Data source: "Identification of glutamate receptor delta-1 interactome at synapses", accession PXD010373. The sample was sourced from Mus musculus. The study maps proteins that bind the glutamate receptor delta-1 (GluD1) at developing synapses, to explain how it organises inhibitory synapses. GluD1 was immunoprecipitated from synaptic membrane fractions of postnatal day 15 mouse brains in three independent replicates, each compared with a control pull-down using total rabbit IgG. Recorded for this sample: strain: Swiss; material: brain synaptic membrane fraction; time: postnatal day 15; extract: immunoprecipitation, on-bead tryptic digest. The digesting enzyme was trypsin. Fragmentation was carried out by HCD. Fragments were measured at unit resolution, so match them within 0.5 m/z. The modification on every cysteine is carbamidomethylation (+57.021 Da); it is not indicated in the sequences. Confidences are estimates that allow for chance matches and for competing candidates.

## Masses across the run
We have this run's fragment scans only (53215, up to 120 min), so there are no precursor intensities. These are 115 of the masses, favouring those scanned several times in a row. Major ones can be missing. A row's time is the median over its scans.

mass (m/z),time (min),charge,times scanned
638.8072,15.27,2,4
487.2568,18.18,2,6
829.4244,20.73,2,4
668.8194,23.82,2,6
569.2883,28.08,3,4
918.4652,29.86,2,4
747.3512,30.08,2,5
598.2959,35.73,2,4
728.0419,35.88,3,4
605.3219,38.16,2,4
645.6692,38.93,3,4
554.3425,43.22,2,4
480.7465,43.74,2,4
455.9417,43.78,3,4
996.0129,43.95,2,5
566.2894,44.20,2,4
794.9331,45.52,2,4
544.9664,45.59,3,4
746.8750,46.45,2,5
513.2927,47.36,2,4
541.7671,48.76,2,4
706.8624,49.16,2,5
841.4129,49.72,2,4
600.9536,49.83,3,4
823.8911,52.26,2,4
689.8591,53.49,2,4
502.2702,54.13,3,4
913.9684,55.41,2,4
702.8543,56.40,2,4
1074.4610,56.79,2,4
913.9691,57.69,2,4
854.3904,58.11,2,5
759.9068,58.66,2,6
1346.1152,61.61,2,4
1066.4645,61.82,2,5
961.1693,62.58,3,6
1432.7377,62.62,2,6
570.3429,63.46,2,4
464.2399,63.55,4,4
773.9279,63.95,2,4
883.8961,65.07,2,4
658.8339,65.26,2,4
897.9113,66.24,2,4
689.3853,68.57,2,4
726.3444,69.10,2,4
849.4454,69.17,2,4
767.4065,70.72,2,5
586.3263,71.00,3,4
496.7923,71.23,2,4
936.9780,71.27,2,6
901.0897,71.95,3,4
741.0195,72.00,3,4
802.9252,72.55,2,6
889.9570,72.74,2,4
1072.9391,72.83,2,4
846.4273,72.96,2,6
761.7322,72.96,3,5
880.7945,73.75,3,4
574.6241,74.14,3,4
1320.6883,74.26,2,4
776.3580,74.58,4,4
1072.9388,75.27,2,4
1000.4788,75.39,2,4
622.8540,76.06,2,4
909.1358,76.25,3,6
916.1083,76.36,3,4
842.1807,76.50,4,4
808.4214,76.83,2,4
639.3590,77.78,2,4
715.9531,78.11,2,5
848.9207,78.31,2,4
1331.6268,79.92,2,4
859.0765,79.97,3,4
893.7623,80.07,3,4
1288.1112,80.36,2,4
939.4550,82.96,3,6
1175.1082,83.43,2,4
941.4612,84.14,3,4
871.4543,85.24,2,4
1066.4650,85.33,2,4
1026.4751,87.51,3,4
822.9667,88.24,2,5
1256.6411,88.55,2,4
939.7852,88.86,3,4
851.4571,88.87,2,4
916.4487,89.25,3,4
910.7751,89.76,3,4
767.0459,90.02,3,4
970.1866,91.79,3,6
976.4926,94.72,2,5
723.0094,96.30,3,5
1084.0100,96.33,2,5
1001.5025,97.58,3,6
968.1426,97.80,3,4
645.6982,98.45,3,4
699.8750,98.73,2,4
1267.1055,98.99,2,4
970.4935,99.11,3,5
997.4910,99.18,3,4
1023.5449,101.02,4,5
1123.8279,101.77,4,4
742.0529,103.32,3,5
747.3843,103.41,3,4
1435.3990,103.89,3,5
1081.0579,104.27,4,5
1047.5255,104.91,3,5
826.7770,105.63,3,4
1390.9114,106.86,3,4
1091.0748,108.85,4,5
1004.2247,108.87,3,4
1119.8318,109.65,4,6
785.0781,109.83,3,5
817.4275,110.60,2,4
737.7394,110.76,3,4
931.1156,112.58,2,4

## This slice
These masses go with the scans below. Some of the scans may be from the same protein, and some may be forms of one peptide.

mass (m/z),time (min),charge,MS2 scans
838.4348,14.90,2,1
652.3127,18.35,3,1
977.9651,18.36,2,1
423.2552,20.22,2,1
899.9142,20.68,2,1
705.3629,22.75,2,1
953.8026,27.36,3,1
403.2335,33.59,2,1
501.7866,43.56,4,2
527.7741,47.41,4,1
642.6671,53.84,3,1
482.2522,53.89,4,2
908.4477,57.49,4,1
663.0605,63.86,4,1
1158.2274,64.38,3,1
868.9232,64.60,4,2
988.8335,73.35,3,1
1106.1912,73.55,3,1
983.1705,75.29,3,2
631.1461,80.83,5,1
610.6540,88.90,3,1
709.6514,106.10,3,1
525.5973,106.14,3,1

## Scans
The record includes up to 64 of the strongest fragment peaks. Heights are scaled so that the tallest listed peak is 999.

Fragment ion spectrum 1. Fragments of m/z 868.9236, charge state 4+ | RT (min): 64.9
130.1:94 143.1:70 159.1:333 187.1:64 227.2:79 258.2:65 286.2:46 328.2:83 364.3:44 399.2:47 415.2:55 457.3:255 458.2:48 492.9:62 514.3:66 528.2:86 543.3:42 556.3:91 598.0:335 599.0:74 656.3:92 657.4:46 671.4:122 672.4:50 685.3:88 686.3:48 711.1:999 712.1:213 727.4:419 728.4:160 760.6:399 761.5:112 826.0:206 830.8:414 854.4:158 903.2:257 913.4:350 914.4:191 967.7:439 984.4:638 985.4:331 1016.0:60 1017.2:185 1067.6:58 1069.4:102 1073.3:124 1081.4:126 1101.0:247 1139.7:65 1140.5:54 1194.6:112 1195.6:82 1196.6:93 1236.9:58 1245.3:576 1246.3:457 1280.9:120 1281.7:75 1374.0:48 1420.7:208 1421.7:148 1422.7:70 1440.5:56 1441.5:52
Annotation: y6 (671.4), y12 (1194.6), y12(2+) (598.0), y14 (1420.7), y14(2+) (711.1), y15(2+) (760.6), y18(2+) (903.2), y19(2+) (967.7), y20(2+) (1017.2), y24(2+) (1245.3), y24(3+) (830.8), y25(2+) (1280.9), y25(3+) (854.4), y26(2+) (1374.0), b4 (399.2), b6 (543.3), b8 (727.4), b8(2+) (364.3), b9 (913.4), b9(2+) (457.3), b10 (984.4), b10(2+) (492.9), b14 (1440.5), y2-NH3 (286.2), y3-NH3 (415.2), y5-H2O (556.3), b7 or b13(2+) (656.3), b11 or y21(2+) (1081.4), y23(2+) or b12 (1196.6), imm(W) (159.1), y6 13C (672.4), b8 13C (728.4), b9 13C (914.4), b10 13C (985.4), y12 13C (1195.6), y14 13C (1421.7), b14 13C (1441.5)
Top candidate: HSSSGSLAWAPDDEVEADVVPEPVAGAQPAAEKR [fairly high]
Protein: Arf-GAP with GTPase, ANK repeat and PH domain-containing protein 1 (Agap1, E9Q3K3)

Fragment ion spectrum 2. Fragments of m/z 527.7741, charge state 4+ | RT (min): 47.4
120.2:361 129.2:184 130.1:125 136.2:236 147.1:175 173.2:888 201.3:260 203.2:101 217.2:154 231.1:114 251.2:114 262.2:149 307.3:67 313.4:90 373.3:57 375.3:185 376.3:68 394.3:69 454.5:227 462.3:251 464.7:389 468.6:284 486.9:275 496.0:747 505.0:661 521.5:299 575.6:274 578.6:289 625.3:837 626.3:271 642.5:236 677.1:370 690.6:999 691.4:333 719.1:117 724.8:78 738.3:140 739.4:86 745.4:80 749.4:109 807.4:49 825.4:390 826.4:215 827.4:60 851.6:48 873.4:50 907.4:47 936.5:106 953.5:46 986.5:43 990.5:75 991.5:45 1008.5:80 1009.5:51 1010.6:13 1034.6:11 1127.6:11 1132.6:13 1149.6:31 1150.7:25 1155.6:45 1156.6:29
Annotation: y1 (147.1), y2 (262.2), y4 (462.3), y5 (625.3), y5(2+) (313.4), y7 (825.4), y8 (953.5), y15(2+) (851.6), b2 (251.2), b6 (749.4), b8 (907.4), b8(2+) (454.5), b9 (1008.5), b9(2+) (505.0), b10 (1155.6), b10(2+) (578.6), b11(2+) (642.5), y1-H2O (129.2), y7-H2O (807.4), y8-NH3 (936.5), b9-H2O (990.5), b12-H2O(2+) (677.1), y3 or b6(2+) (375.3), y6 or y13(2+) (738.3), imm(F) (120.2), imm(Y) (136.2), y5 13C (626.3), y7 13C (826.4), b9 13C (1009.5), b10 13C (1156.6)
Top candidate: LHRQVDGTTFQSIYSLDK [high]
Protein: Large ribosomal subunit protein mL62 (Mrpl58, Q8R035)

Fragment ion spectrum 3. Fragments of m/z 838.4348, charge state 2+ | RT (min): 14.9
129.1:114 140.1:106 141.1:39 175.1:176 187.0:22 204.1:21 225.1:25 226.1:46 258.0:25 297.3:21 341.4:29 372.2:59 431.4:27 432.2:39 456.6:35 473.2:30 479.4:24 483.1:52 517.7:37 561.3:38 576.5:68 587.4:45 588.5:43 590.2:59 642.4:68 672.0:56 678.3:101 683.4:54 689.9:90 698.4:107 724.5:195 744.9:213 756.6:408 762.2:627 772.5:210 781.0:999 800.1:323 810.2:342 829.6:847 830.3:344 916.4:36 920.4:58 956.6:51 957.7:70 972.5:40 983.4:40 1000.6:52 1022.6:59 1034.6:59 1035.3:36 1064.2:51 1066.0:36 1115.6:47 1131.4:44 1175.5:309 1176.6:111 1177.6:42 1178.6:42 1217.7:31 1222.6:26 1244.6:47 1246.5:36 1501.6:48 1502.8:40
Annotation: y1 (175.1), y3 (432.2), y4 (561.3), y8 (1034.6), b6 (642.4), b10 (1115.6), b13 (1501.6), y9-H2O (1131.4), b12-NH3(2+) or b12-H2O(2+) (678.3), precursor-H2O(2+) (829.6), b13 13C (1502.8)
Top candidate: TKPSLDSTREEKER [fairly high]
Protein: Arf-GAP with GTPase, ANK repeat and PH domain-containing protein 1 (Agap1, E9Q3K3)

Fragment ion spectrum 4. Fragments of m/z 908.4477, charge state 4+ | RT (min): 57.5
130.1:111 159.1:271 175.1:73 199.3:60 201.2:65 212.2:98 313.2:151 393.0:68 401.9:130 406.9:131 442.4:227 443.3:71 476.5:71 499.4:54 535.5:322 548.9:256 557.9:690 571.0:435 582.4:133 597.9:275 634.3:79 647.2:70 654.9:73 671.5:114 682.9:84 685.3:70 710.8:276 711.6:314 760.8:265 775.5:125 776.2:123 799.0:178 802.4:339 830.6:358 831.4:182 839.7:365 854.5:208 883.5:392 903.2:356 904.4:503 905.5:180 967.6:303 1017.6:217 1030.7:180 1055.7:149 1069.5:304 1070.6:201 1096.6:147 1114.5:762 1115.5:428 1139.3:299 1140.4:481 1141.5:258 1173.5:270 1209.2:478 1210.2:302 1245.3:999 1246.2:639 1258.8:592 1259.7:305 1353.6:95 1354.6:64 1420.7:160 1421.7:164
Annotation: y1 (175.1), y6 (671.5), y12(2+) (597.9), y14 (1420.7), y14(2+) (710.8), y15(2+) (760.8), y18(2+) (903.2), y19(2+) (967.6), y22(2+) (1139.3), y24(2+) (1245.3), y24(3+) (830.6), y25(3+) (854.5), b8(2+) (406.9), b9 (883.5), b9(2+) (442.4), b10 (1069.5), b10(2+) (535.5), b11 (1140.4), b11(2+) (571.0), b15(2+) (799.0), b20(2+) (1055.7), b23-H2O(2+) (1209.2), imm(W) (159.1), b10 13C (1070.6), b11 13C (1141.5), y14 13C (1421.7)
Top candidate: RHSSSGSLAWAPDDEVEADVVPEPVAGAQPAAEKR selected as M+2 [fairly high]
Protein: Arf-GAP with GTPase, ANK repeat and PH domain-containing protein 1 (Agap1, E9Q3K3)

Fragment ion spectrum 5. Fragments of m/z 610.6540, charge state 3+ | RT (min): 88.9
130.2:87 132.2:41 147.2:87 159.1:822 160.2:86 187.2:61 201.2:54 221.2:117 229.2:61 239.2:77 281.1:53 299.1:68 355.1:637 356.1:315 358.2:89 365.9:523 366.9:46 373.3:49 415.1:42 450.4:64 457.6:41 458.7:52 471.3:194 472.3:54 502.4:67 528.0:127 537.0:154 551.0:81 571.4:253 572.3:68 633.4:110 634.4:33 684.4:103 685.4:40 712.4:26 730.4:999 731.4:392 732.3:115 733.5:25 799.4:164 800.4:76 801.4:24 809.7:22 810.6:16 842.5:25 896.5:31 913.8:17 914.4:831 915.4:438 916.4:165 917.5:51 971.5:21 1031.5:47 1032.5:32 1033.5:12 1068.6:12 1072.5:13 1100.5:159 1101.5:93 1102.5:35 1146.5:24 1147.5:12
Annotation: y1 (147.2), y3 (373.3), y3(2+) (187.2), y4 (502.4), y5 (633.4), y6 (730.4), y6(2+) (365.9), y7(2+) (458.7), y8 (1031.5), y9 (1146.5), b5 (571.4), b6 (684.4), b7 (799.4), b8 (914.4), b9 (1100.5), b9(2+) (551.0), b14(2+) (842.5), y6-H2O (712.4), b2-NH3 (239.2), b8-H2O (896.5), imm(W) (159.1), b5 13C (572.3), y5 13C (634.4), b6 13C (685.4), y6 13C (731.4), b7 13C (800.4), b8 13C (915.4), y8 13C (1032.5), b9 13C (1101.5), y9 13C (1147.5)
Top candidate: VRSLDLDDWPMELIK [high]
Protein: Arf-GAP with GTPase, ANK repeat and PH domain-containing protein 1 (Agap1, E9Q3K3)

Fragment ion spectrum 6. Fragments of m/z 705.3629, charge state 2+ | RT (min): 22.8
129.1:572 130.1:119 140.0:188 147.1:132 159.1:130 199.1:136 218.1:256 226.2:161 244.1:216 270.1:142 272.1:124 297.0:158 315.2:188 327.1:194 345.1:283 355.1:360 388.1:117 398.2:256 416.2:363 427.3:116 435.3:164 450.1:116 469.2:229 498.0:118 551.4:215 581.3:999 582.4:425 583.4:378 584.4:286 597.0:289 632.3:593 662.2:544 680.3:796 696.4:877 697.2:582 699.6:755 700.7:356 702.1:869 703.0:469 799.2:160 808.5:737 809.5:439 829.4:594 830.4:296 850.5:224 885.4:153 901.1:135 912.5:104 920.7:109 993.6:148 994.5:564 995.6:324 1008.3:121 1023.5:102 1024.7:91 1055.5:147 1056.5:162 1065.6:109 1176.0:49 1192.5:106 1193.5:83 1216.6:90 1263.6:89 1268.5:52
Annotation: y1 (147.1), y2 (218.1), y3 (355.1), y5 (581.3), y6 (680.3), y7 (808.5), y8 (994.5), y8(2+) (498.0), y9 (1065.6), b2 (129.1), b3 (244.1), b4 (345.1), b5 (416.2), b8 (829.4), b10 (1055.5), b11 (1192.5), b11(2+) (597.0), b12 (1263.6), b3-H2O (226.2), b4-H2O (327.1), b5-H2O (398.2), a5 (388.1), b12(2+) or y11-H2O(2+) (632.3), precursor-H2O(2+) (696.4), precursor-NH3(2+) (697.2), imm(W) (159.1), y5 13C (582.4), y7 13C (809.5), b8 13C (830.4), y8 13C (995.6), b11 13C (1193.5)
Top candidate: GADTAWKVPEHAK [high]
Protein: Large ribosomal subunit protein mL62 (Mrpl58, Q8R035)

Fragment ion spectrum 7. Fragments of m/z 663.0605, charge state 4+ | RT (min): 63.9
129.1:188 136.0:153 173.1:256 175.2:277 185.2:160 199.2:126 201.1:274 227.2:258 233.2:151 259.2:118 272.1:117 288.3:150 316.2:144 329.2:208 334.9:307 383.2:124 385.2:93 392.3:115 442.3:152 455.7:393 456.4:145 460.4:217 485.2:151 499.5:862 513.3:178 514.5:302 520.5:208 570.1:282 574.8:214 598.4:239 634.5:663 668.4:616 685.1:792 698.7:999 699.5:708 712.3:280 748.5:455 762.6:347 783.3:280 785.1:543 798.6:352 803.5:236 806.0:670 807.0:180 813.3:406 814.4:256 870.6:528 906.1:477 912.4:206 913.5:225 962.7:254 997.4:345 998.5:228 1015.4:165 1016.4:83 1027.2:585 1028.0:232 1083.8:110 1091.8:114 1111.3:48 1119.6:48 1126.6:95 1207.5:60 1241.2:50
Annotation: y1 (175.2), y2 (272.1), y3 (329.2), y4 (442.3), y6 (668.4), y6(2+) (334.9), y7 (783.3), y7(2+) (392.3), y8 (912.4), b2 (185.2), b4 (385.2), b11(2+) (598.4), b13(2+) (698.7), b14(2+) (762.6), b15(2+) (798.6)
Top candidate: SPEAPGRLEEEAEEAAAEDPEIGPR [high]
Protein: Arf-GAP with GTPase, ANK repeat and PH domain-containing protein 1 (Agap1, E9Q3K3)

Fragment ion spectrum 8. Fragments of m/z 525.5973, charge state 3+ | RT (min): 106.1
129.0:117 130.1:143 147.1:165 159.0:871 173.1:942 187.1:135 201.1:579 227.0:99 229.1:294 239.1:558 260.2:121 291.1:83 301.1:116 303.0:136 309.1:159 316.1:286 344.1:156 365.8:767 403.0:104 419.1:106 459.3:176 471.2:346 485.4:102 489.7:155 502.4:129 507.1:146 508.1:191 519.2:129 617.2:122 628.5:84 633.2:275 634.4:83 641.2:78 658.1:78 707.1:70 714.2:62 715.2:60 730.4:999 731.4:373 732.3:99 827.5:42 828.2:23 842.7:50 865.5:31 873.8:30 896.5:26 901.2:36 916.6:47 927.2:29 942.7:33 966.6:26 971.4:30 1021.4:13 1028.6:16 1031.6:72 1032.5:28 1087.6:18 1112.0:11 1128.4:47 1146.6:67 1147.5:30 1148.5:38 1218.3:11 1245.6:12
Relative to scan 5, this peptide measures about 255.17 Da lighter. Recurring here: scan 5's y1, y3(2+), y4, y5, y6, y6(2+), y8 and y9. Shifted by that mass: that scan's b5 to 316.1 (b3 here).
Annotation: y1 (147.1), y2 (260.2), y3(2+) (187.1), y4 (502.4), y5 (633.2), y6 (730.4), y6(2+) (365.8), y7 (916.6), y8 (1031.6), y9 (1146.6), b2 (201.1), b3 (316.1), y1-H2O (129.0), y1-NH3 (130.1), y9-H2O (1128.4), b6-H2O (641.2), a2 (173.1), imm(W) (159.0), y5 13C (634.4), y6 13C (731.4), y8 13C (1032.5), y9 13C (1147.5)
Top candidate: SLDLDDWPMELIK [high]
Protein: Arf-GAP with GTPase, ANK repeat and PH domain-containing protein 1 (Agap1, E9Q3K3)

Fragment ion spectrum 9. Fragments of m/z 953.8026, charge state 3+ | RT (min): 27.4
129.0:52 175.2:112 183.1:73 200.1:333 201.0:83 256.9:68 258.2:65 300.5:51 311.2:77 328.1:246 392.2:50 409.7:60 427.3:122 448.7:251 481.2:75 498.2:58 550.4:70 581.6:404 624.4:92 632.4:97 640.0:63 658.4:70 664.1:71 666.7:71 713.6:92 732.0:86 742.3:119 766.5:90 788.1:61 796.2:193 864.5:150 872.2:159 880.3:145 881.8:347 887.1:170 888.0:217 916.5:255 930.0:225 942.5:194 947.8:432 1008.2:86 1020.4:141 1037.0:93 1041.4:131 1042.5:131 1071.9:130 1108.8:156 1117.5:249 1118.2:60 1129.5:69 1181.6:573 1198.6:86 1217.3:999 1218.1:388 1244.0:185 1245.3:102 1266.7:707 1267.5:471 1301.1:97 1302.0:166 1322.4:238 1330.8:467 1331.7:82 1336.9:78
Annotation: y1 (175.2), y7(2+) (448.7), y10(2+) (581.6), y16(2+) (881.8), y20(2+) (1117.5), y21(2+) (1181.6), y21(3+) (788.1), y22(2+) (1217.3), y23(2+) (1266.7), y24(2+) (1330.8), b2 (200.1), b3 (328.1), b4 (427.3), b5 (498.2), b13(2+) (742.3), b2-NH3 (183.1), b3-NH3 (311.2), b5-NH3 (481.2), a9 (942.5), a11 (1198.6), precursor-H2O(3+) (947.8)
Top candidate: AQQVAEQQSQQEQGGTPPAPHSPFRR [fairly high]
Protein: Rho GTPase-activating protein 33 (Arhgap33, Q80YF9)

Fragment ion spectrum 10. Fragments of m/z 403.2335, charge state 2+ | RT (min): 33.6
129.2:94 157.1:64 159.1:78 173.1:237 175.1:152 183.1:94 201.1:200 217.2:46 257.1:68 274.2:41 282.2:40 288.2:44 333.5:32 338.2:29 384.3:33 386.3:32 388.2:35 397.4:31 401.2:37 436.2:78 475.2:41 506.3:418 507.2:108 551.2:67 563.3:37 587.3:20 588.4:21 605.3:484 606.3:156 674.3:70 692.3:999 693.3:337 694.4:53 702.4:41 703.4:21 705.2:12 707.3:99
Annotation: y1 (175.1), y2 (274.2), y4 (506.3), y5 (605.3), y6 (692.3), b2 (201.1), b4 (401.2), y1-H2O (157.1), y2-NH3 (257.1), y3-NH3 (388.2), y5-H2O (587.3), y5-NH3 (588.4), y6-H2O (674.3), b2-H2O (183.1), b3-H2O (282.2), a2 (173.1), y4 13C (507.2), y5 13C (606.3), y6 13C (693.3)
Top candidate: ISVTMVR [high]
Protein: Arf-GAP with GTPase, ANK repeat and PH domain-containing protein 1 (Agap1, E9Q3K3)

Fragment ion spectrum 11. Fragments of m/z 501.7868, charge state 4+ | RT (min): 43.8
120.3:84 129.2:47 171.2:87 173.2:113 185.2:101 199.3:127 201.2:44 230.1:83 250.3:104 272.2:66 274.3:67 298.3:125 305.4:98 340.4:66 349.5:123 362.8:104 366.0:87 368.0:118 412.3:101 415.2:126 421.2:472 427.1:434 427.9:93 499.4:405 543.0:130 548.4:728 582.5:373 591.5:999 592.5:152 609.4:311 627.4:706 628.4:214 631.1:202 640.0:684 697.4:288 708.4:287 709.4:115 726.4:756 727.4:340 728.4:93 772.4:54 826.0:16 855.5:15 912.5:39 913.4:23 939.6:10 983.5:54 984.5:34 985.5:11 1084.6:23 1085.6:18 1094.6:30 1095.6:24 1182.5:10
Annotation: y4 (499.4), y4(2+) (250.3), y6 (697.4), y6(2+) (349.5), y8 (912.5), y9 (983.5), y10 (1084.6), y10(2+) (543.0), y11(2+) (591.5), y12(2+) (640.0), y12(3+) (427.1), b5 (627.4), b6 (726.4), b7(2+) (412.3), y1-H2O (129.2), y12-H2O(2+) (631.1), b5-H2O (609.4), b6-H2O (708.4), b5 13C (628.4), b6-H2O 13C (709.4), b6 13C (727.4), y8 13C (913.4), y9 13C (984.5), y10 13C (1085.6)
Top candidate: ELRIDVPPTANTPTPVRK [high]
Protein: Arf-GAP with GTPase, ANK repeat and PH domain-containing protein 1 (Agap1, E9Q3K3)

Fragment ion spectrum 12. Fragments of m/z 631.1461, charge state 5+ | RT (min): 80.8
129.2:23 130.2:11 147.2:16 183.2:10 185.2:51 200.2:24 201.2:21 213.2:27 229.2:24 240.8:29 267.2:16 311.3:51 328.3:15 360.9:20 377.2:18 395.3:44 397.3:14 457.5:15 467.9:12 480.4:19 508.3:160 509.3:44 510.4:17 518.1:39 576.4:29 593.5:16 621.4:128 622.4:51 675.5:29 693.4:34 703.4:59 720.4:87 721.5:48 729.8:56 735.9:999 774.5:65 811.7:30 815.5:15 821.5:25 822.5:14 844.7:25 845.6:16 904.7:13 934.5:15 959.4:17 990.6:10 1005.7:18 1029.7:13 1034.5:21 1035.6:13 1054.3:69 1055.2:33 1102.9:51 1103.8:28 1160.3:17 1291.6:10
Annotation: y5 (576.4), y6 (675.5), y7 (774.5), y19(2+) (1054.3), y20(2+) (1102.9), y20(3+) (735.9), b2 (267.2), b3 (395.3), b4 (508.3), b5 (621.4), b5(2+) (311.3), b6 (720.4), b6(2+) (360.9), y1-H2O (129.2), b4 13C (509.3), b5 13C (622.4), b6 13C (721.5)
Top candidate: HEQILVLDPPSDLKFKGPFTDVVTTNLK [high]
Protein: Vesicle-associated membrane protein-associated protein A (Vapa, Q9WV55)

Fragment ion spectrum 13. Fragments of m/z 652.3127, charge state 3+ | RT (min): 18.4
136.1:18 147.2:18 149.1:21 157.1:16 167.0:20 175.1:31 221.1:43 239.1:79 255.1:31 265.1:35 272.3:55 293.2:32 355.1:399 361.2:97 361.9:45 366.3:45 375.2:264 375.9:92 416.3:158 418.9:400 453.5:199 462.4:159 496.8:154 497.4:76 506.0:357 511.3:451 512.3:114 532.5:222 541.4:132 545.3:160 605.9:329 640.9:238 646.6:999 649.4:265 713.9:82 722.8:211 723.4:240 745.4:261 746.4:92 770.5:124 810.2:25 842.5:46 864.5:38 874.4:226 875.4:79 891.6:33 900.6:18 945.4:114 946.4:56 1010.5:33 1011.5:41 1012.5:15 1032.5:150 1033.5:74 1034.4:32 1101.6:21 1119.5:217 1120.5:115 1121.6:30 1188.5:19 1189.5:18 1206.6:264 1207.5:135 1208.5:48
Annotation: y1 (175.1), y2 (272.3), y4 (416.3), y5 (545.3), y7 (745.4), y8 (874.4), y9 (945.4), y10 (1032.5), y11 (1119.5), y12 (1206.6), y14(2+) (722.8), y17(2+) (864.5), b5 (511.3), b7(2+) (375.2), b8(2+) (418.9), b9(2+) (462.4), b10 (1010.5), b10(2+) (506.0), b11(2+) (541.4), b11(3+) (361.2), b12(2+) (605.9), b13(2+) (649.4), b15(2+) (770.5), b17(2+) (842.5), y1-H2O (157.1), y2-NH3 (255.1), y11-H2O (1101.6), y14-H2O(2+) (713.9), b9-H2O(2+) (453.5), b10-H2O(2+) (496.8), b11-H2O(2+) (532.5), precursor-H2O(3+) (646.6), b5 13C (512.3), y7 13C (746.4), y8 13C (875.4), y9 13C (946.4), y10 13C (1033.5), y11 13C (1120.5), y12 13C (1207.5)
Top candidate: RAPADTHSSSAESIEGSPR [high]
Protein: Arf-GAP with GTPase, ANK repeat and PH domain-containing protein 1 (Agap1, E9Q3K3)

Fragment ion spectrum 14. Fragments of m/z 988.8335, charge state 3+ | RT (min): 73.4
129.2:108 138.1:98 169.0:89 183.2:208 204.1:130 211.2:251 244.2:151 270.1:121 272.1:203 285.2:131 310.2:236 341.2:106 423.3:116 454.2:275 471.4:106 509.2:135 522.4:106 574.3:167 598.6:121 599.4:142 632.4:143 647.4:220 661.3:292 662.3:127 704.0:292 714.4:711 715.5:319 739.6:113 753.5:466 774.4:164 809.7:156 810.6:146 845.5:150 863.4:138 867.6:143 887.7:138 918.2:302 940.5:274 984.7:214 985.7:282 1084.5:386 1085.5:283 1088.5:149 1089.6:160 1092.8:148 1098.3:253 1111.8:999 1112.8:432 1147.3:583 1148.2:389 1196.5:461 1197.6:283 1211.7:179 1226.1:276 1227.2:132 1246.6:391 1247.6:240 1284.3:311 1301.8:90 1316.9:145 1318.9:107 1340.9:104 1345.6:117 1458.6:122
Annotation: y2 (272.1), y4(2+) (244.2), y5 (574.3), y6 (661.3), y7 (774.4), y8 (845.5), y8(2+) (423.3), y10 (1088.5), y12 (1246.6), y13 (1345.6), y14 (1458.6), b10 (1196.5), b11(2+) (647.4), b12(2+) (704.0), b13(2+) (753.5), b14(2+) (809.7), y6 13C (662.3), b10 13C (1197.6), y12 13C (1247.6)
Top candidate: M(+15.99)ANYRNTSEIPLVLVGTQDAISSTNPR selected as M+1 [fairly high] or M(+15.99)ANYRN(+0.98)TSEIPLVLVGTQDAISSTNPR [very low]
Protein: Arf-GAP with GTPase, ANK repeat and PH domain-containing protein 1 (Agap1, E9Q3K3)

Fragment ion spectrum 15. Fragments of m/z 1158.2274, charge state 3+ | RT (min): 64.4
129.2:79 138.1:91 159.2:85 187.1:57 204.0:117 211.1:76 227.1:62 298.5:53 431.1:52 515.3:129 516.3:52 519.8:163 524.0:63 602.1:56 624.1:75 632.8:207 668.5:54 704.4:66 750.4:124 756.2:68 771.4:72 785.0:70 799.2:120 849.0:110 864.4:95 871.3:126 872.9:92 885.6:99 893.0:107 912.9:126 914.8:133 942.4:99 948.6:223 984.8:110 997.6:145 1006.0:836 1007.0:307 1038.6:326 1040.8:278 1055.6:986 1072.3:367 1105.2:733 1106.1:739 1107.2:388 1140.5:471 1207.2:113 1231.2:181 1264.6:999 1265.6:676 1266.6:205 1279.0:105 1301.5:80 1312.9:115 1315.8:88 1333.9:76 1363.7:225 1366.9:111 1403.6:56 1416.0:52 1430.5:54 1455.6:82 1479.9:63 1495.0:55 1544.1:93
Annotation: y5 (515.3), y8 (771.4), y11 (1038.6), y11(2+) (519.8), y13 (1264.6), y14 (1363.7), y33(3+) (1106.1), b11 (1140.5), b15(2+) (799.2), b17(2+) (912.9), b18(2+) (948.6), b19(2+) (1006.0), b20(2+) (1055.6), b21(2+) (1105.2), b28(2+) (1416.0), b29(2+) (1479.9), y13(2+) or b18(3+) (632.8), imm(W) (159.2), y5 13C (516.3), y13 13C (1265.6)
Top candidate: RHSSSGSLAWAPDDEVEADVVPEPVAGAQPAAEK [fairly high]
Protein: Arf-GAP with GTPase, ANK repeat and PH domain-containing protein 1 (Agap1, E9Q3K3)

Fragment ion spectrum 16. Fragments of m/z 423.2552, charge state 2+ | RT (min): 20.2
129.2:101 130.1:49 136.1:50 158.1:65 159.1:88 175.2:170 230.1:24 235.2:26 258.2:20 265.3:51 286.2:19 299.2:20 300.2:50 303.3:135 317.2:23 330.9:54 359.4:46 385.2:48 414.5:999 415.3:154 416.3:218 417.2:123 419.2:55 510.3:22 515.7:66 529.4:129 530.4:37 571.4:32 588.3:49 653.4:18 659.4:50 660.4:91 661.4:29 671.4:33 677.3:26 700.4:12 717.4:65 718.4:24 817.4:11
Annotation: y1 (175.2), y2 (303.3), y3 (416.3), y4 (529.4), y4(2+) (265.3), y5 (660.4), y5(2+) (330.9), y6 (717.4), y6(2+) (359.4), b3 (317.2), b6 (671.4), y2-NH3 (286.2), y6-NH3 (700.4), b3-H2O (299.2), b3-NH3 (300.2), b6-H2O (653.4), precursor-H2O(2+) (414.5), y4 13C (530.4), y5 13C (661.4), y6 13C (718.4)
Top candidate: QGMLLKR [high]
Protein: Arf-GAP with GTPase, ANK repeat and PH domain-containing protein 1 (Agap1, E9Q3K3)

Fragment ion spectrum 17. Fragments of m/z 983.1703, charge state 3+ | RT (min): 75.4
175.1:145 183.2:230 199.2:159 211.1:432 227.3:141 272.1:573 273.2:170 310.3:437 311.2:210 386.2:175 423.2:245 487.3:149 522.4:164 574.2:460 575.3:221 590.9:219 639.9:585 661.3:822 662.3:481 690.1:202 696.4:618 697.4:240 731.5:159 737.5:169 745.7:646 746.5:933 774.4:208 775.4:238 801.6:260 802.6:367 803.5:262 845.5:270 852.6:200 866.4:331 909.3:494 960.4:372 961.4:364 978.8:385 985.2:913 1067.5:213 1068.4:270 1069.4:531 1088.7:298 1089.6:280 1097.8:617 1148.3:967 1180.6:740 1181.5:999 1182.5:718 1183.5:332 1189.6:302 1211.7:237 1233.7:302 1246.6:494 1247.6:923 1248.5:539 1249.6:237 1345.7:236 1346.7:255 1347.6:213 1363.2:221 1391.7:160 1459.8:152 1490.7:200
Annotation: y1 (175.1), y2 (272.1), y3 (386.2), y4 (487.3), y5 (574.2), y6 (661.3), y7 (774.4), y8 (845.5), y8(2+) (423.2), y9 (960.4), y11 (1189.6), y12 (1246.6), y13 (1345.7), b9 (1067.5), b10 (1180.6), b10(2+) (590.9), b13(2+) (745.7), y5 13C (575.3)
Top candidate: MANYRNTSEIPLVLVGTQDAISSTNPR [high]
Protein: Arf-GAP with GTPase, ANK repeat and PH domain-containing protein 1 (Agap1, E9Q3K3)

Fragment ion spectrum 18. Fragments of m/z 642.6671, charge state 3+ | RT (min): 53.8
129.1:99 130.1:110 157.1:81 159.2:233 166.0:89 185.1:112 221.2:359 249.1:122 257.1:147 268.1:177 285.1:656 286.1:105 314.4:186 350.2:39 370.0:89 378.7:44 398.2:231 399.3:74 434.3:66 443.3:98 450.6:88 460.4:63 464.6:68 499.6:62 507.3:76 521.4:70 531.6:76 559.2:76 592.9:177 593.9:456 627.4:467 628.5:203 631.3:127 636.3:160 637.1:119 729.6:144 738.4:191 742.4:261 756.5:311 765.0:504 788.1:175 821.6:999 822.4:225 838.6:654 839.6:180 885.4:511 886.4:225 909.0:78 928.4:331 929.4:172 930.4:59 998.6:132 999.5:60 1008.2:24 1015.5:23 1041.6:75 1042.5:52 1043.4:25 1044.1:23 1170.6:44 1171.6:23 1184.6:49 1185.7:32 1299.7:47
Annotation: y5 (627.4), y6 (756.5), y6(2+) (378.7), y7 (885.4), y7(2+) (443.3), y8 (998.6), y9 (1184.6), y9(2+) (592.9), y12(2+) (729.6), y13(2+) (765.0), y14(2+) (821.6), b2 (285.1), b3 (398.2), b7 (742.4), b8 (928.4), b9 (1041.6), b9(2+) (521.4), b10 (1170.6), y1-H2O (129.1), y1-NH3 (130.1), y6-H2O (738.4), b2-NH3 (268.1), a2 or y2-H2O (257.1), b6(2+) or y5(2+) (314.4), y15(3+) or b15(3+) (593.9), imm(W) (159.2), b3 13C (399.3), y5 13C (628.5), y7 13C (886.4), b8 13C (929.4), y8 13C (999.5), b9 13C (1042.5), b10 13C (1171.6), y9 13C (1185.7)
Top candidate: FHLASADWIEEPVRQK [high]
Protein: Large ribosomal subunit protein mL62 (Mrpl58, Q8R035)

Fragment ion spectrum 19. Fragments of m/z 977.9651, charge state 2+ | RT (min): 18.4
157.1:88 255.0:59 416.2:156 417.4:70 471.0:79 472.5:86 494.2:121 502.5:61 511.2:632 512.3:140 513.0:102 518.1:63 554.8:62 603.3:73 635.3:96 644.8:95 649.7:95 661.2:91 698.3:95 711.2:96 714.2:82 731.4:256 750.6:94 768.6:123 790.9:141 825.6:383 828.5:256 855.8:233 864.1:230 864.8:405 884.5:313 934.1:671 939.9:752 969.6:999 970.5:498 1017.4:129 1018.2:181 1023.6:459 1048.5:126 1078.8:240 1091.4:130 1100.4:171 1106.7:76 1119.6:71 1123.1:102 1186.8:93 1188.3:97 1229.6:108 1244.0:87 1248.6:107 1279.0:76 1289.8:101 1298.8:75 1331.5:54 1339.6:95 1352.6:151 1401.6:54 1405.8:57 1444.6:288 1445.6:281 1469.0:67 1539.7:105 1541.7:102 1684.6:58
The same neutral mass as scan 13, in a different charge state and at about the same time. The peaks in common include scan 13's b5, y4, y11 and y17(2+).
Annotation: y4 (416.2), y11 (1119.6), y14 (1444.6), y17(2+) (864.8), b5 (511.2), b15 (1539.7), y1-H2O (157.1), y2-NH3 (255.0), y15-H2O (1541.7), b5-NH3 (494.2), b7-H2O (731.4), b5 13C (512.3), y14 13C (1445.6)
Top candidate: RAPADTHSSSAESIEGSPR [fairly high]
Protein: Arf-GAP with GTPase, ANK repeat and PH domain-containing protein 1 (Agap1, E9Q3K3)

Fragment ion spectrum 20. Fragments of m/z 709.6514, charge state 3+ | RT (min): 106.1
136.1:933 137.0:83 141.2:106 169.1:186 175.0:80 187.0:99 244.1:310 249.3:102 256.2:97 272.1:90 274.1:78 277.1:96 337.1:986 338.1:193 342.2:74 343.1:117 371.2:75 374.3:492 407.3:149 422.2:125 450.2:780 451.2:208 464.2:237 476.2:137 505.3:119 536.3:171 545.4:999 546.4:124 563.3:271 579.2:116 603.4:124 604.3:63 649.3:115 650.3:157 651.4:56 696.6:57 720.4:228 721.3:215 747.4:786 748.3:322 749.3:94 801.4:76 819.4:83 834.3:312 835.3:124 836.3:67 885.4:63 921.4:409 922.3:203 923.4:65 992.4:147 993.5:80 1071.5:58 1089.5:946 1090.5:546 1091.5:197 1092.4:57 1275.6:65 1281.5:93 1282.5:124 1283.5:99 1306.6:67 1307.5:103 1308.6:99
Annotation: y1 (175.0), y4 (464.2), y5 (579.2), y6 (650.3), y7 (747.4), y7(2+) (374.3), y8 (834.3), y9 (921.4), y10 (992.4), y11 (1089.5), y11(2+) (545.4), b2 (337.1), b2(2+) (169.1), b3 (450.2), b4 (563.3), y2-H2O (244.1), y11-H2O (1071.5), y11-H2O(2+) (536.3), a3 (422.2), imm(Y) (136.1), b3 13C (451.2), y6 13C (651.4), y7 13C (748.3), y8 13C (835.3), y9 13C (922.3), y10 13C (993.5), y11 13C (1090.5)
Top candidate: (+42.01)-MYLLDSSGEPASSPADAMSR [high]
Protein: Arf-GAP with GTPase, ANK repeat and PH domain-containing protein 1 (Agap1, E9Q3K3)

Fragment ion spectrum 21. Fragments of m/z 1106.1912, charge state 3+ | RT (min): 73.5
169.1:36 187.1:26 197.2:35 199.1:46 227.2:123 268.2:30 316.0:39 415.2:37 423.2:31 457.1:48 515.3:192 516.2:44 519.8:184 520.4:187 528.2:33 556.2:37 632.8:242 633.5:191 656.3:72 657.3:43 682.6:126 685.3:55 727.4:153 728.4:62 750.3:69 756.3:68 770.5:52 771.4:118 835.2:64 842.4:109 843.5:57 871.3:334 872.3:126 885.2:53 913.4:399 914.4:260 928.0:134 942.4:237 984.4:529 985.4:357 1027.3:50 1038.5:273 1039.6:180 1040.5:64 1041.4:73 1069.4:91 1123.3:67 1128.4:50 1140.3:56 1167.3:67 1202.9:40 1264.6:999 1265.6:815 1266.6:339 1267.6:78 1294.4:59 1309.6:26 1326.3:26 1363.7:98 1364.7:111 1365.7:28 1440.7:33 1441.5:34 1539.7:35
Relative to scan 15, the neutral mass is about 156.11 Da lighter. Shared peaks include that scan's y5, y8, y11, y11(2+), y13 and y14. Shifted by that mass, divided by the ion's charge: that scan's b11 to 984.4 (b10 here), b19(2+) to 928.0 (b18(2+) here).
Annotation: y5 (515.3), y8 (771.4), y9 (842.4), y11 (1038.5), y11(2+) (519.8), y13 (1264.6), y13(2+) (632.8), y14 (1363.7), y14(2+) (682.6), y23(2+) (1167.3), b8 (727.4), b9 (913.4), b9(2+) (457.1), b10 (984.4), b14 (1440.7), b15 (1539.7), b15(2+) (770.5), b18(2+) (928.0), a2 (197.2), y5 13C (516.2), b8 13C (728.4), y9 13C (843.5), b9 13C (914.4), b10 13C (985.4), y11 13C (1039.6), y13 13C (1265.6)
Top candidate: HSSSGSLAWAPDDEVEADVVPEPVAGAQPAAEK [fairly high]
Protein: Arf-GAP with GTPase, ANK repeat and PH domain-containing protein 1 (Agap1, E9Q3K3)

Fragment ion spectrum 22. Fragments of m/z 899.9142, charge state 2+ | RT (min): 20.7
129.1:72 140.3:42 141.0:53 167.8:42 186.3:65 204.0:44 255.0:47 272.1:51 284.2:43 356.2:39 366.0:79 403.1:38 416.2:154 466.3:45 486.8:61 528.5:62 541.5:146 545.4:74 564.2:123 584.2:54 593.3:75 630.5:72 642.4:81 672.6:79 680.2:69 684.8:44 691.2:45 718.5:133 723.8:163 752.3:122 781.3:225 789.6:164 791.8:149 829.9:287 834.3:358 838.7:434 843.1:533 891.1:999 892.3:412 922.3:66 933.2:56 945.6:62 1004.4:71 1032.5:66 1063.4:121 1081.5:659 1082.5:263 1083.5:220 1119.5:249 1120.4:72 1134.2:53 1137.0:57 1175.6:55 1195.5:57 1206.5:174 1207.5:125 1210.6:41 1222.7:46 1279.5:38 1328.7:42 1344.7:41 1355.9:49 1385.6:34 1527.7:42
Against scan 13, this peptide measures about 156.10 Da lighter. The peaks in common include scan 13's y2, y4, y5, y9, y10, y11 and y12.
Annotation: y2 (272.1), y4 (416.2), y5 (545.4), y9 (945.6), y10 (1032.5), y11 (1119.5), y12 (1206.5), y13(2+) (672.6), b6 (593.3), b7 (680.2), b16 (1527.7), y2-NH3 (255.0), a2 (141.0), precursor-H2O(2+) (891.1), y11 13C (1120.4), y12 13C (1207.5)
Top candidate: APADTHSSSAESIEGSPR [fairly high]
Protein: Arf-GAP with GTPase, ANK repeat and PH domain-containing protein 1 (Agap1, E9Q3K3)

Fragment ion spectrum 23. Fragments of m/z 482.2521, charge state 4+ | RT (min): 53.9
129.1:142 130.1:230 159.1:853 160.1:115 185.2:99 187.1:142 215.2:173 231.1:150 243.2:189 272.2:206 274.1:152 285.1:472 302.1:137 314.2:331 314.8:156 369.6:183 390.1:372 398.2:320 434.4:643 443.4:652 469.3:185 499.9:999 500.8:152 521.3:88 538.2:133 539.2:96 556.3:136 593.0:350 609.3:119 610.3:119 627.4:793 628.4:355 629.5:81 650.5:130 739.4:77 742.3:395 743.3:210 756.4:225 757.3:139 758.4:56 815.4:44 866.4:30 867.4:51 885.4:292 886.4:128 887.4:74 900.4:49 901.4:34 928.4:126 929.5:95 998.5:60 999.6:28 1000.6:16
Same neutral mass as scan 18, in a different charge state and at about the same time. Shared peaks include that scan's b7, b8, b9(2+), y6, y7, y7(2+), y8 and y9(2+).
Annotation: y6 (756.4), y7 (885.4), y7(2+) (443.4), y8 (998.5), y8(2+) (499.9), y9(2+) (593.0), b2 (285.1), b3 (398.2), b4 (469.3), b5 (556.3), b7 (742.3), b8 (928.4), b9(2+) (521.3), y1-H2O (129.1), y1-NH3 (130.1), y7-H2O (867.4), b5-H2O (538.2), b6-H2O (609.3), a8 (900.4), b6(2+) or y5(2+) (314.2), y5-NH3 or b6-NH3 (610.3), y5 or b6 (627.4), y10(2+) or b11(2+) (650.5), imm(W) (159.1), b7 13C (743.3), y6 13C (757.3), y7 13C (886.4), b8 13C (929.5), y8 13C (999.6)
Top candidate: FHLASADWIEEPVRQK [high]
Protein: Large ribosomal subunit protein mL62 (Mrpl58, Q8R035)

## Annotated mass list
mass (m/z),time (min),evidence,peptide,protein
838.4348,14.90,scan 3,TKPSLDSTREEKER,Agap1
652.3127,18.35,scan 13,RAPADTHSSSAESIEGSPR,Agap1
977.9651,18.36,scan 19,RAPADTHSSSAESIEGSPR,Agap1
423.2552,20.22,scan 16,QGMLLKR,Agap1
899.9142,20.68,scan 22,APADTHSSSAESIEGSPR,Agap1
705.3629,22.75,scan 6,GADTAWKVPEHAK,Mrpl58
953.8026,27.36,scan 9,AQQVAEQQSQQEQGGTPPAPHSPFRR,Arhgap33
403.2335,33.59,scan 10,ISVTMVR,Agap1
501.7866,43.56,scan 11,ELRIDVPPTANTPTPVRK,Agap1
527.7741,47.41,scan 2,LHRQVDGTTFQSIYSLDK,Mrpl58
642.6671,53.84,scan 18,FHLASADWIEEPVRQK,Mrpl58
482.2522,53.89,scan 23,FHLASADWIEEPVRQK,Mrpl58
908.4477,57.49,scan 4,RHSSSGSLAWAPDDEVEADVVPEPVAGAQPAAEKR selected as M+2,Agap1
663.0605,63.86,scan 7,SPEAPGRLEEEAEEAAAEDPEIGPR,Agap1
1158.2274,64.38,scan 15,RHSSSGSLAWAPDDEVEADVVPEPVAGAQPAAEK,Agap1
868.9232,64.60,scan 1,HSSSGSLAWAPDDEVEADVVPEPVAGAQPAAEKR,Agap1
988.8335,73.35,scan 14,M(+15.99)ANYRNTSEIPLVLVGTQDAISSTNPR selected as M+1,Agap1
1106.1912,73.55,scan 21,HSSSGSLAWAPDDEVEADVVPEPVAGAQPAAEK,Agap1
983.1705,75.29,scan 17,MANYRNTSEIPLVLVGTQDAISSTNPR,Agap1
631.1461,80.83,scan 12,HEQILVLDPPSDLKFKGPFTDVVTTNLK,Vapa
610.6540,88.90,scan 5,VRSLDLDDWPMELIK,Agap1
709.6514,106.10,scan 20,(+42.01)-MYLLDSSGEPASSPADAMSR,Agap1
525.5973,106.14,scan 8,SLDLDDWPMELIK,Agap1

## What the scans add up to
- Scans 1, 3, 4, 5, 7, 8, 10, 11, 13, 14, 15, 16, 17, 19, 20, 21 and 22: 15 peptides of Arf-GAP with GTPase, ANK repeat and PH domain-containing protein 1 (Agap1, E9Q3K3). These scans cover residues 1-20, 31-37, 57-81, 160-194, 283-301, 414-440, 544-561, 602-608, 860-874 and 896-909 of its 1056 residues.
- Scans 2, 6, 18 and 23: 3 peptides of Large ribosomal subunit protein mL62 (Mrpl58, Q8R035). These scans cover residues 30-47, 54-66 and 103-118 of its 206 residues.